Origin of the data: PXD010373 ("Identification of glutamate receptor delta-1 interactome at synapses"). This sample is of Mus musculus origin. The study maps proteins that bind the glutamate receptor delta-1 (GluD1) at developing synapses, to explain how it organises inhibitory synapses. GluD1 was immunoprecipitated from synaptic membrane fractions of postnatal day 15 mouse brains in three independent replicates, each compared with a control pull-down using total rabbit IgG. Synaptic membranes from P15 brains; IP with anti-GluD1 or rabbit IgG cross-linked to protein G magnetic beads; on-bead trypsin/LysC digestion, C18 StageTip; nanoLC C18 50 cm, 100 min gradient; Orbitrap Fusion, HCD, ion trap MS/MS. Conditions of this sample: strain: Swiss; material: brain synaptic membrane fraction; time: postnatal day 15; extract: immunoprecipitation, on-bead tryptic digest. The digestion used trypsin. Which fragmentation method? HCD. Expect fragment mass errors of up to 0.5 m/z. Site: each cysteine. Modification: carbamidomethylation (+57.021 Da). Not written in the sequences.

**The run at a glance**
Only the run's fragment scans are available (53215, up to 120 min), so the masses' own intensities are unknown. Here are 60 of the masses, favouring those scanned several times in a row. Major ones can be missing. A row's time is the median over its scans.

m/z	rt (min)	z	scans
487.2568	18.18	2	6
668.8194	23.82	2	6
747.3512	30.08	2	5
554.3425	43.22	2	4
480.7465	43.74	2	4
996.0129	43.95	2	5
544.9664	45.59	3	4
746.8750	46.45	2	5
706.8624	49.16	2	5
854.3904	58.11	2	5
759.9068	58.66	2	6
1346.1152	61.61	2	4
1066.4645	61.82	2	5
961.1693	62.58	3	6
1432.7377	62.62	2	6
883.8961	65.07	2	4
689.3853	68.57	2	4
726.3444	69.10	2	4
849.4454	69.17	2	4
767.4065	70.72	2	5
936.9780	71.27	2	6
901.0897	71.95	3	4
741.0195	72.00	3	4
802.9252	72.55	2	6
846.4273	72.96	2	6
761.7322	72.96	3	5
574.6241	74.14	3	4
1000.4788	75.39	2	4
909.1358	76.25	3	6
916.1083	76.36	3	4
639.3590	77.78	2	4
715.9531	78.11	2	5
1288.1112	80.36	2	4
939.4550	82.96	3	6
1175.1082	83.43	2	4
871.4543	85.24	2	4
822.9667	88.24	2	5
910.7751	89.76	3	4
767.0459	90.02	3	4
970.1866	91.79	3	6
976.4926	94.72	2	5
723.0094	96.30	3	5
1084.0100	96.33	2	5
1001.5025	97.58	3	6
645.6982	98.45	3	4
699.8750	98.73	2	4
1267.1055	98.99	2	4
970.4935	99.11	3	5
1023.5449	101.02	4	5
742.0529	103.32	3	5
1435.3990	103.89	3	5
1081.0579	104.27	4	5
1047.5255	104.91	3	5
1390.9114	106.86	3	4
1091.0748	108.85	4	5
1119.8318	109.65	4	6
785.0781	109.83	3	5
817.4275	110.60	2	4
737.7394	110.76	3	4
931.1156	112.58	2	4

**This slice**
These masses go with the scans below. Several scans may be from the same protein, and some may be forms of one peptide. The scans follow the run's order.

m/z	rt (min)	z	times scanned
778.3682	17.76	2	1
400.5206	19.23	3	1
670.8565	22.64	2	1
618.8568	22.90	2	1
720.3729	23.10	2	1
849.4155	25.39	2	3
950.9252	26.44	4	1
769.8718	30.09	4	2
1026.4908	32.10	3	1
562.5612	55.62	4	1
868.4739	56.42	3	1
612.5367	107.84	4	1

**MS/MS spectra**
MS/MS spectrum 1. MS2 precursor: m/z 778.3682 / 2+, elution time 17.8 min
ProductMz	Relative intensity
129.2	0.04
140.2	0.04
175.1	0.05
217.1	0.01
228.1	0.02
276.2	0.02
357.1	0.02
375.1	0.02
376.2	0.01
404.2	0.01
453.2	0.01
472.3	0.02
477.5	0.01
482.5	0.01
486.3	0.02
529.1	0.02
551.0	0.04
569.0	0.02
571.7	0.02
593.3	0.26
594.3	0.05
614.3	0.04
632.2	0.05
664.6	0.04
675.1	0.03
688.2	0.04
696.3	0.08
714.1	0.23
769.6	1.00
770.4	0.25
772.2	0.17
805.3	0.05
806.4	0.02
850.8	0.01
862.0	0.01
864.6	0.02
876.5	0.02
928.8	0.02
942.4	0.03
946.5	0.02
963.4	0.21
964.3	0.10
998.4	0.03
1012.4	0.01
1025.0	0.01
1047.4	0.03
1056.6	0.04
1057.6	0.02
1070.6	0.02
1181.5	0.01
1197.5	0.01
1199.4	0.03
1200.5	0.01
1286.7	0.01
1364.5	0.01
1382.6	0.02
Peaks accounted for: y1 at 175.1 | y3 at 375.1 | y5 at 593.3 | y7 at 805.3 | y8 at 942.4 | y9 at 1070.6 | y10 at 1199.4 | y12^2+ at 714.1 | b4 at 486.3 | b5 at 614.3 | b8 at 963.4 | b8-17 at 946.5 | precursor-18^2+ at 769.6 | y5 M+1 at 594.3 | y7 M+1 at 806.4 | b8 M+1 at 964.3 | y10 M+1 at 1200.5
Match: EAREQHPDMSVTR, very high, 99%
Protein: Band 4.1-like protein 2 (Epb41l2, O70318)

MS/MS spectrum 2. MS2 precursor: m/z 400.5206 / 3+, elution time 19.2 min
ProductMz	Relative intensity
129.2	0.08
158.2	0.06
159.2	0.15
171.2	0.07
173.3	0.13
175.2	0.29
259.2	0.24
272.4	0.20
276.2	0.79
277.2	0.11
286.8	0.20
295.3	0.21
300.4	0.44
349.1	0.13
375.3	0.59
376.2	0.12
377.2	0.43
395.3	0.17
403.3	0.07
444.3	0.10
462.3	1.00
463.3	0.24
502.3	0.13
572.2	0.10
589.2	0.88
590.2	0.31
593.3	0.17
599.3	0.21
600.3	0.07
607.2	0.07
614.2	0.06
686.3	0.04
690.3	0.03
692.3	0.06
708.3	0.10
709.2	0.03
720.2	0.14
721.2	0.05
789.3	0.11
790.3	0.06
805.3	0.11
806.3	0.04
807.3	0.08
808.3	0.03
Relative to scan 1, the neutral mass is about 356.18 Da lighter. The peaks in common include that scan's y1, y3, y5 and y7. Shifted by that mass: scan 1's b8 to 607.2 (b5 here).
Peaks accounted for: y1 at 175.2 | y2 at 276.2 | y3 at 375.3 | y4 at 462.3 | y5 at 593.3 | y6 at 708.3 | y7 at 805.3 | y7^2+ at 403.3 | b3 at 395.3 | b5 at 607.2 | y2-17 at 259.2 | y4-18 at 444.3 | y6-18 at 690.3 | b3-18 at 377.2 | b5-18 at 589.2 | b5-18^2+ at 295.3 | b7-18 at 807.3 | y3 M+1 at 376.2 | y4 M+1 at 463.3 | b5-18 M+1 at 590.2 | y6 M+1 at 709.2 | y7 M+1 at 806.3 | b7-18 M+1 at 808.3
Match: EQHPDMSVTR, very high, 99%
Protein: Band 4.1-like protein 2 (Epb41l2, O70318)

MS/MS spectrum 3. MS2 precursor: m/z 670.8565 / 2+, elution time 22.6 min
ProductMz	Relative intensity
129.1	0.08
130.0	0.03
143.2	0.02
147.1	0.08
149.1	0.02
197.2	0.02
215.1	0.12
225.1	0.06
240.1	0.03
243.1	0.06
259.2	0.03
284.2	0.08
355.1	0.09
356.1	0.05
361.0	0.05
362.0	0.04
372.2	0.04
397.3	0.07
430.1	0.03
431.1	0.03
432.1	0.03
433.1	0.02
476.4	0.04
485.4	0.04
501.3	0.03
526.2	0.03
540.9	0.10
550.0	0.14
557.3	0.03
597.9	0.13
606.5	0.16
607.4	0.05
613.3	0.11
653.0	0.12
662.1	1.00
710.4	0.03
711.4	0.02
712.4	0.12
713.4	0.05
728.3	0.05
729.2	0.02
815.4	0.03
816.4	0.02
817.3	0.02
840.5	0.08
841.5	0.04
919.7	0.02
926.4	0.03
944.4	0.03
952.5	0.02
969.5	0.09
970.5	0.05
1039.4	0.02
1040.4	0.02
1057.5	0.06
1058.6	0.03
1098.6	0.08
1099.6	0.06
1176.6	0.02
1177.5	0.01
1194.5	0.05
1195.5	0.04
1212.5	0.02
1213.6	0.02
Peaks accounted for: y1 at 147.1 | y2 at 284.2 | y3 at 397.3 | y4 at 526.2 | y5 at 613.3 | y6 at 712.4 | y7 at 840.5 | y8 at 969.5 | y8^2+ at 485.4 | y9 at 1098.6 | y9^2+ at 550.0 | y10^2+ at 606.5 | b2 at 243.1 | b3 at 372.2 | b4 at 501.3 | b6 at 728.3 | b7 at 815.4 | b8 at 944.4 | b9 at 1057.5 | b10 at 1194.5 | y1-18 at 129.1 | y8-17 at 952.5 | y9-18^2+ at 540.9 | b2-18 at 225.1 | b3-17 at 355.1 | b6-18 at 710.4 | b8-18 at 926.4 | b9-18 at 1039.4 | b10-18 at 1176.6 | a2 at 215.1 | precursor-18^2+ at 662.1 | y6 M+1 at 713.4 | b6 M+1 at 729.2 | b7 M+1 at 816.4 | y7 M+1 at 841.5 | y8 M+1 at 970.5 | b9 M+1 at 1058.6 | y9 M+1 at 1099.6 | b10 M+1 at 1195.5
Match: ELEEKVSELHK, very high, 99%
Protein: Band 4.1-like protein 2 (Epb41l2, O70318)

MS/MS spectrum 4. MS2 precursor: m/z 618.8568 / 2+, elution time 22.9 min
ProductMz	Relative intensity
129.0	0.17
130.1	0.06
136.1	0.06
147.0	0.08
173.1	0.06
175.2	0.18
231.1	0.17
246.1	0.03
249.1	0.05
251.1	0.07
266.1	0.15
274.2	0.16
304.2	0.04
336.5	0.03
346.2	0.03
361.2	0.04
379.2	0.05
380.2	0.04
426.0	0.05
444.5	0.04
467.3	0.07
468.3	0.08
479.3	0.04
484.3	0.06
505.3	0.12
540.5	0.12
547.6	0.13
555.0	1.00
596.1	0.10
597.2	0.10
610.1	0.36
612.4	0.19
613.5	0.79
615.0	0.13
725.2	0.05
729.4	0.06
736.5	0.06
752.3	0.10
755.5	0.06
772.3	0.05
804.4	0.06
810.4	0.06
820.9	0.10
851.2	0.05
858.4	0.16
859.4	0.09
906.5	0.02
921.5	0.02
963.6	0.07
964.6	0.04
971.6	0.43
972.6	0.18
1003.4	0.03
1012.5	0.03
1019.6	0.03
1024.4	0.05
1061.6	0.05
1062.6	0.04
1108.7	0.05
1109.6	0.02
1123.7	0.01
Peaks accounted for: y1 at 175.2 | y2 at 274.2 | y6 at 729.4 | y7 at 858.4 | y8 at 971.6 | y9 at 1108.7 | y9^2+ at 555.0 | b2 at 266.1 | b3 at 379.2 | b8 at 963.6 | b9 at 1062.6 | y4-18 at 484.3 | y5-18 at 612.4 | b2-17 at 249.1 | b3-18 at 361.2 | precursor-18^2+ at 610.1 | y7 M+1 at 859.4 | b8 M+1 at 964.6 | y8 M+1 at 972.6 | y9 M+1 at 1109.6
Match: KHLEVQVEVR, very high, 99%
Protein: Band 4.1-like protein 2 (Epb41l2, O70318)

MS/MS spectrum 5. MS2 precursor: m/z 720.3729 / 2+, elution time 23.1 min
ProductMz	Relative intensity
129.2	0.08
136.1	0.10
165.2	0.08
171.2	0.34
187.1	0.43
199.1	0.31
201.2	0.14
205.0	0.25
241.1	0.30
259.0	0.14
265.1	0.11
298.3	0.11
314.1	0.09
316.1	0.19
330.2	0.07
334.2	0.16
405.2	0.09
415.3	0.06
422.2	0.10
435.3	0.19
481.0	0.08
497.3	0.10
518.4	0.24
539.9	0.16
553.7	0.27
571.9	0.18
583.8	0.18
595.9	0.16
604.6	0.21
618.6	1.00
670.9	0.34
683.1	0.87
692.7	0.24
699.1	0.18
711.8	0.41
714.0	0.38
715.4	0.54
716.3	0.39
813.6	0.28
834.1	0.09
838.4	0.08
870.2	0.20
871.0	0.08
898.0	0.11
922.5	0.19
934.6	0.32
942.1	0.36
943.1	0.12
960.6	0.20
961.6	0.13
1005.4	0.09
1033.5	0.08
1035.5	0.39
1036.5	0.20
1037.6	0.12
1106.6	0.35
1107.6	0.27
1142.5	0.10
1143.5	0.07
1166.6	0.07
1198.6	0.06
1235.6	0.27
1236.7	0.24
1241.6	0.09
Peaks accounted for: y2 at 205.0 | y3 at 334.2 | y4 at 405.2 | y9 at 1005.4 | y10 at 1142.5 | y10^2+ at 571.9 | y11 at 1241.6 | y12^2+ at 670.9 | b2 at 199.1 | b3 at 298.3 | b4 at 435.3 | b8 at 922.5 | b9 at 1035.5 | b10 at 1106.6 | b11 at 1235.6 | b11^2+ at 618.6 | b12^2+ at 683.1 | y3-18 at 316.1 | a2 at 171.2 | precursor-18^2+ at 711.8 | b9 M+1 at 1036.5 | b10 M+1 at 1107.6 | y10 M+1 at 1143.5 | b11 M+1 at 1236.7
Match: VVVHKETELAEEG, very high, 99%
Protein: Band 4.1-like protein 2 (Epb41l2, O70318)

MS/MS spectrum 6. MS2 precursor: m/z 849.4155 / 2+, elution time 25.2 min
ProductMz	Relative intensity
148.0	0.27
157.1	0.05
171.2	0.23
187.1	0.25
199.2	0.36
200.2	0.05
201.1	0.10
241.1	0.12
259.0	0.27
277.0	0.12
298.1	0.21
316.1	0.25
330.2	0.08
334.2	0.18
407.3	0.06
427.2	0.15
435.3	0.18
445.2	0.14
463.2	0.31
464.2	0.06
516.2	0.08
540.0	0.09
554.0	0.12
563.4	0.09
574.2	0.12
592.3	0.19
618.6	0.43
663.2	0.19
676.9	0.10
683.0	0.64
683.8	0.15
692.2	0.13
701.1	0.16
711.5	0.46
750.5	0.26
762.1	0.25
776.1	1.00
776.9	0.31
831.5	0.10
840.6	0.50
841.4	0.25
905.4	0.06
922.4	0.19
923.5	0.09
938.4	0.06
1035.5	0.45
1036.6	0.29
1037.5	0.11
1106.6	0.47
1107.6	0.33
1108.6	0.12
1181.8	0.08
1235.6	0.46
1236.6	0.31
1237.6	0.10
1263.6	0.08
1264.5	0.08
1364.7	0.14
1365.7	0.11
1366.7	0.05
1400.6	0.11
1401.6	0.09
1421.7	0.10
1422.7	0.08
Against scan 5, the neutral mass is about 258.09 Da heavier. Recurring here: scan 5's b3, b4, b8, b9, b10, b11, b11^2+ and b12^2+. Shifted by that mass: that scan's y2 to 463.2 (y4 here), y3 to 592.3 (y5 here), y4 to 663.2 (y6 here), y9 to 1263.6 (y11 here), y10 to 1400.6 (y12 here).
Peaks accounted for: y1 at 148.0 | y2 at 277.0 | y3 at 334.2 | y4 at 463.2 | y5 at 592.3 | y6 at 663.2 | y11 at 1263.6 | y12 at 1400.6 | y12^2+ at 701.1 | y13^2+ at 750.5 | b2 at 199.2 | b3 at 298.1 | b4 at 435.3 | b5 at 563.4 | b8 at 922.4 | b9 at 1035.5 | b10 at 1106.6 | b11 at 1235.6 | b11^2+ at 618.6 | b12 at 1364.7 | b12^2+ at 683.0 | b13 at 1421.7 | b13^2+ at 711.5 | y2-18 at 259.0 | y3-18 at 316.1 | y4-18 at 445.2 | y5-18 at 574.2 | a2 at 171.2 | a4 at 407.3 | y7 or b14^2+ at 776.1 | precursor-18^2+ at 840.6 | y4 M+1 at 464.2 | b8 M+1 at 923.5 | b9 M+1 at 1036.6 | b10 M+1 at 1107.6 | b11 M+1 at 1236.6 | b12 M+1 at 1365.7 | y12 M+1 at 1401.6 | b13 M+1 at 1422.7
Match: VVVHKETELAEEGEE, very high, 99%
Protein: Band 4.1-like protein 2 (Epb41l2, O70318)

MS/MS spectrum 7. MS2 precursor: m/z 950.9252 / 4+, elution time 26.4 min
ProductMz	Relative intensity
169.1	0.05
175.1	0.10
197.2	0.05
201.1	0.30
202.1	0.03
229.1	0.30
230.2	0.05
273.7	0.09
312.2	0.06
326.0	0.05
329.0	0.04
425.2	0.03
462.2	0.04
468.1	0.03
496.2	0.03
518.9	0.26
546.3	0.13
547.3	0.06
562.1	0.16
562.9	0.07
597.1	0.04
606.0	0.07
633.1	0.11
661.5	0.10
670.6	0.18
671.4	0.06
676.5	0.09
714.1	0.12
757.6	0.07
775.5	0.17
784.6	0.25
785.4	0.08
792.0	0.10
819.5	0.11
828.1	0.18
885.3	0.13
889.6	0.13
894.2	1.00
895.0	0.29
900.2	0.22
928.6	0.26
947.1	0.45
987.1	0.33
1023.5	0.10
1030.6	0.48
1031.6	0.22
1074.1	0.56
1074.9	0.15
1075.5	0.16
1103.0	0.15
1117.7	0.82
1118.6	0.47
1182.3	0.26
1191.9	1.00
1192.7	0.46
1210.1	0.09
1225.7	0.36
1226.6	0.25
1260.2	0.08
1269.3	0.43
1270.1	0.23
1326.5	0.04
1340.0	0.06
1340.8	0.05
Peaks accounted for: y1 at 175.1 | y2 at 312.2 | y4 at 546.3 | y4^2+ at 273.7 | y8 at 1023.5 | y9^2+ at 562.1 | y13^2+ at 792.0 | y15^2+ at 900.2 | y17^2+ at 987.1 | y18^2+ at 1030.6 | y19^2+ at 1074.1 | y20^2+ at 1117.7 | y21^2+ at 1182.3 | y22^2+ at 1225.7 | y23^2+ at 1269.3 | y33^3+ at 1191.9 | b2 at 229.1 | b4 at 425.2 | b5 at 496.2 | b12^2+ at 633.1 | b13^2+ at 676.5 | b15^2+ at 784.6 | b16^2+ at 828.1 | b26^2+ at 1340.0 | y6-18 at 819.5 | y23-18^2+ at 1260.2 | a2 at 201.1
Match: VEPVAHKDSTSLSSESSSSSSESEEDVGEYQPHHR, very high, 99%
Protein: Band 4.1-like protein 2 (Epb41l2, O70318)

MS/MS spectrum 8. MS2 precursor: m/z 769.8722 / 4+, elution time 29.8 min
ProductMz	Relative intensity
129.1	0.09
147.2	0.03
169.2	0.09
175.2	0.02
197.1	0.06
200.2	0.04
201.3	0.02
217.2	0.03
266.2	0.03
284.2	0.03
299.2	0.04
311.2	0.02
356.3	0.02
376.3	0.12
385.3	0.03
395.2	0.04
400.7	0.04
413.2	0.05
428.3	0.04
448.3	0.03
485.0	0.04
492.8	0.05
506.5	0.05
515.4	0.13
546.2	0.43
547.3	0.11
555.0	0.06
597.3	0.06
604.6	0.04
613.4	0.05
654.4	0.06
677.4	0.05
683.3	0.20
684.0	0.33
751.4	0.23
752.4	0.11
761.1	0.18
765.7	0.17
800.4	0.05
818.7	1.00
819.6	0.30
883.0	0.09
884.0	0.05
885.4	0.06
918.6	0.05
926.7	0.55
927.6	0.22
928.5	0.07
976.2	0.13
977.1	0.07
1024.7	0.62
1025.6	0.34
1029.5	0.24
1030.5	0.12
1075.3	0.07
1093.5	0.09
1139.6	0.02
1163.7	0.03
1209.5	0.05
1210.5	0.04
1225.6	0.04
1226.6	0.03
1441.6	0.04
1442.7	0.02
Peaks accounted for: y1 at 175.2 | y5 at 597.3 | y5^2+ at 299.2 | y6 at 654.4 | y7 at 751.4 | y7^2+ at 376.3 | y15^2+ at 818.7 | y15^3+ at 546.2 | y16^2+ at 883.0 | y17^2+ at 926.7 | y18^2+ at 976.2 | y19^2+ at 1024.7 | y19^3+ at 683.3 | y20^2+ at 1075.3 | b2 at 200.2 | b4 at 428.3 | b7 at 800.4 | b7^2+ at 400.7 | b9 at 1029.5 | b9^2+ at 515.4 | b11 at 1225.6 | b11^2+ at 613.4 | b13 at 1441.6 | b21^2+ at 1163.7 | y3-18 at 385.3 | b3-18 at 311.2 | b14-18^2+ or y14-18^2+ at 761.1 | precursor-18^4+ at 765.7 | y7 M+1 at 752.4 | b9 M+1 at 1030.5 | b11 M+1 at 1226.6 | b13 M+1 at 1442.7
Match: AKEVENEQTPVSEPEEEKGSQPGPPVER, high, 90%
Protein: Band 4.1-like protein 2 (Epb41l2, O70318)

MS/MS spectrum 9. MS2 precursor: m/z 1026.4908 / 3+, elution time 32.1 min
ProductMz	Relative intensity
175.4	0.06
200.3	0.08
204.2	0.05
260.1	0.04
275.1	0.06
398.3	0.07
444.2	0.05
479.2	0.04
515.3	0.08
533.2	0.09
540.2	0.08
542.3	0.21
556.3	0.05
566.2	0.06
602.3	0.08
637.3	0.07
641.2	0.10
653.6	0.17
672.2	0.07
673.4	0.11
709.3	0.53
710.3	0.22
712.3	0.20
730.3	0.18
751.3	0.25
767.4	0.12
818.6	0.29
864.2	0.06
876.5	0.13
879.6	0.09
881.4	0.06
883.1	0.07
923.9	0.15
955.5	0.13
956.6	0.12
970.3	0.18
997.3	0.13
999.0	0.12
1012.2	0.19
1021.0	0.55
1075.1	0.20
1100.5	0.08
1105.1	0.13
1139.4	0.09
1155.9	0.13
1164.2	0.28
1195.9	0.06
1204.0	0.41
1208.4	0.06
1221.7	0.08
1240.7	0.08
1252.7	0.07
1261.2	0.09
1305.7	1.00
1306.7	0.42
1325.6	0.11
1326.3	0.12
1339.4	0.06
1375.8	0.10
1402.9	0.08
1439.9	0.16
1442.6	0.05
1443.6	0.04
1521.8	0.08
Against scan 8, this peptide measures about 0.99 Da heavier. The peaks in common include scan 8's b2, y7, y15^2+, y16^2+ and y20^2+.
Peaks accounted for: y7 at 751.3 | y8 at 879.6 | y12^2+ at 641.2 | y15^2+ at 818.6 | y16^2+ at 883.1 | y20^2+ at 1075.1 | y21^2+ at 1139.4 | y22^2+ at 1204.0 | y23^2+ at 1261.2 | y24^2+ at 1325.6 | y26^2+ at 1439.9 | b2 at 200.3 | b6 at 672.2 | b13 at 1442.6 | b21^2+ at 1164.2 | y6-17 at 637.3 | b14-18 or y14-17 at 1521.8 | b13 M+1 at 1443.6
Match: AKEVEN[+0.9840]EQTPVSEPEEEKGSQPGPPVER, moderate, 75% / AKEVENEQ[+0.9840]TPVSEPEEEKGSQPGPPVER, very low, 20%
Same sequence; the site is what is uncertain.
Protein: Band 4.1-like protein 2 (Epb41l2, O70318)

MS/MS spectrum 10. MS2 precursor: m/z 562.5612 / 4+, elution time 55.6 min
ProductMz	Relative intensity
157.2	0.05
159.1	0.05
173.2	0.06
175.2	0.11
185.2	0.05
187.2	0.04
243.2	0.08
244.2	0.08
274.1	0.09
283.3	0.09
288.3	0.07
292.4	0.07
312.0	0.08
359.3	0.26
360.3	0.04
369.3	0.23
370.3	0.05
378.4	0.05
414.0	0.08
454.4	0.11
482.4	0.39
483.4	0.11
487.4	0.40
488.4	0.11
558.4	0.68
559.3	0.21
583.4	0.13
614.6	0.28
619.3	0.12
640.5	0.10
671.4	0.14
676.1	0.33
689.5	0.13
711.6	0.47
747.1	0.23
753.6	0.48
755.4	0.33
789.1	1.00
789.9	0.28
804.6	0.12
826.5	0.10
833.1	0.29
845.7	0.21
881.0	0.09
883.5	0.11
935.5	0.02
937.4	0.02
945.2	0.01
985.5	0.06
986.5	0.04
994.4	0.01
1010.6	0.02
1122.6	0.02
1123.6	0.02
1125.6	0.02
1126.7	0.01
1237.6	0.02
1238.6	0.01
Peaks accounted for: y1 at 175.2 | y2 at 288.3 | y3 at 359.3 | y4 at 487.4 | y4^2+ at 244.2 | y5 at 558.4 | y6 at 671.4 | y9 at 985.5 | y10 at 1122.6 | y11 at 1237.6 | y11^2+ at 619.3 | y12^2+ at 676.1 | y13^2+ at 711.6 | y14^2+ at 747.1 | y15^2+ at 804.6 | y16^2+ at 833.1 | y17^2+ at 883.5 | b3 at 369.3 | b3^2+ at 185.2 | b4 at 482.4 | b5 at 583.4 | b5^2+ at 292.4 | b6 at 640.5 | b7 at 755.4 | b7^2+ at 378.4 | b8 at 826.5 | b8^2+ at 414.0 | b10 at 1010.6 | b11 at 1125.6 | b13^2+ at 689.5 | b14^2+ at 753.6 | b15^2+ at 789.1 | b16^2+ at 845.7 | b17^2+ at 881.0 | y1-18 at 157.2 | a4 at 454.4 | y3 M+1 at 360.3 | b3 M+1 at 370.3 | b4 M+1 at 483.4 | y4 M+1 at 488.4 | y5 M+1 at 559.3 | y9 M+1 at 986.5 | y10 M+1 at 1123.6 | b11 M+1 at 1126.7 | y11 M+1 at 1238.6
Match: RIVITGDAALDHDQALAQAIR, very high, 99%
Protein: Band 4.1-like protein 2 (Epb41l2, O70318)

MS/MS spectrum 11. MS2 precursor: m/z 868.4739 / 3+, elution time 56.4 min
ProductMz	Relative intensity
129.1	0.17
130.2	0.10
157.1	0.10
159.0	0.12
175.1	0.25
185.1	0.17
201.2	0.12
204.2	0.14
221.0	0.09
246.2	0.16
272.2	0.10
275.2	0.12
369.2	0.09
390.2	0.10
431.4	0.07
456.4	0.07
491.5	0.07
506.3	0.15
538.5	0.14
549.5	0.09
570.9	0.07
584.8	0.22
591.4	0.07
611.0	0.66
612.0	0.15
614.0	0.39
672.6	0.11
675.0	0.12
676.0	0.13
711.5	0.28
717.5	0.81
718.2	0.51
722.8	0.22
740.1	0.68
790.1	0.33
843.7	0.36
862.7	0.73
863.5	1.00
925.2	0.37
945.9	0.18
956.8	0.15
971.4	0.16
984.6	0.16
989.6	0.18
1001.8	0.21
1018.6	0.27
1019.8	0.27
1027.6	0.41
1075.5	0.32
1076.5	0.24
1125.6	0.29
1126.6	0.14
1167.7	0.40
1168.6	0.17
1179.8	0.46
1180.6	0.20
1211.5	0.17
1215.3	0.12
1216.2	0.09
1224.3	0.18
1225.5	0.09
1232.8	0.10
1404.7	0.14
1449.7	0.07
Compared with scan 10, this peptide measures about 356.18 Da heavier. Shared peaks include that scan's b3, b3^2+, b11 and y1. Moved by the same mass, divided by the ion's charge: that scan's y4 to 843.7 (y7 here), y6 to 1027.6 (y9 here), y14^2+ to 925.2 (y17^2+ here).
Peaks accounted for: y1 at 175.1 | y2 at 246.2 | y7 at 843.7 | y9 at 1027.6 | y11^2+ at 614.0 | y13^2+ at 740.1 | y17^2+ at 925.2 | y22^2+ at 1167.7 | y23^2+ at 1224.3 | b3 at 369.2 | b3^2+ at 185.1 | b11 at 1125.6 | b22^2+ at 1179.8 | y1-18 at 157.1 | a1 at 129.1 | b23^2+ or y23-18^2+ at 1215.3 | precursor-18^3+ at 862.7 | b11 M+1 at 1126.6
Match: RIVITGDAALDHDQALAQAIREAR, very high, 99%
Protein: Band 4.1-like protein 2 (Epb41l2, O70318)

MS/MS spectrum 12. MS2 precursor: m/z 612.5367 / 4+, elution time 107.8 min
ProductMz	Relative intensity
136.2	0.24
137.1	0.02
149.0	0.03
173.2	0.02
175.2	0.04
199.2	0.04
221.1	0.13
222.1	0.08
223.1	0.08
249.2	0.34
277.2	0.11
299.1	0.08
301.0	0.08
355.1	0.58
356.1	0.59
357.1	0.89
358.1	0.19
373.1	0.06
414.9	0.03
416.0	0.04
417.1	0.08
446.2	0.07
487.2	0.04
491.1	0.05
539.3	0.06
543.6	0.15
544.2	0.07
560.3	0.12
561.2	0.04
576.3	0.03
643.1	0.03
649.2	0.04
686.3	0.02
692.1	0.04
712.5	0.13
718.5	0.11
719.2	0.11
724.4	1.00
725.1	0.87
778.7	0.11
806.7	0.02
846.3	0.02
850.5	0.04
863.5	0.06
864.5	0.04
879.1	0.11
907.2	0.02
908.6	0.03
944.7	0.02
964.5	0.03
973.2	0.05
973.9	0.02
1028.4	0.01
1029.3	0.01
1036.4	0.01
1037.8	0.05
Peaks accounted for: none made
Match: no confident match

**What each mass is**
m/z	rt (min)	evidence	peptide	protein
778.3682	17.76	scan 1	EAREQHPDMSVTR	Epb41l2
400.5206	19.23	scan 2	EQHPDMSVTR	Epb41l2
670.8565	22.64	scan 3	ELEEKVSELHK	Epb41l2
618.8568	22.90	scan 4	KHLEVQVEVR	Epb41l2
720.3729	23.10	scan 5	VVVHKETELAEEG	Epb41l2
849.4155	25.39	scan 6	VVVHKETELAEEGEE	Epb41l2
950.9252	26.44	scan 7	VEPVAHKDSTSLSSESSSSSSESEEDVGEYQPHHR	Epb41l2
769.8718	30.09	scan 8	AKEVENEQTPVSEPEEEKGSQPGPPVER	Epb41l2
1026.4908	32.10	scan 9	AKEVEN[+0.9840]EQTPVSEPEEEKGSQPGPPVER (site uncertain)	Epb41l2
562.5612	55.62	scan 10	RIVITGDAALDHDQALAQAIR	Epb41l2
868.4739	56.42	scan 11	RIVITGDAALDHDQALAQAIREAR	Epb41l2
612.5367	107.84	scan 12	unknown	-

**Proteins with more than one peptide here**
- Scans 1, 2, 3, 4, 5, 6, 7, 8, 9, 10 and 11: 10 peptides of Band 4.1-like protein 2 (Epb41l2, O70318). These scans cover residues 27-54, 135-144, 363-373, 709-743 and 940-988 of its 988 residues.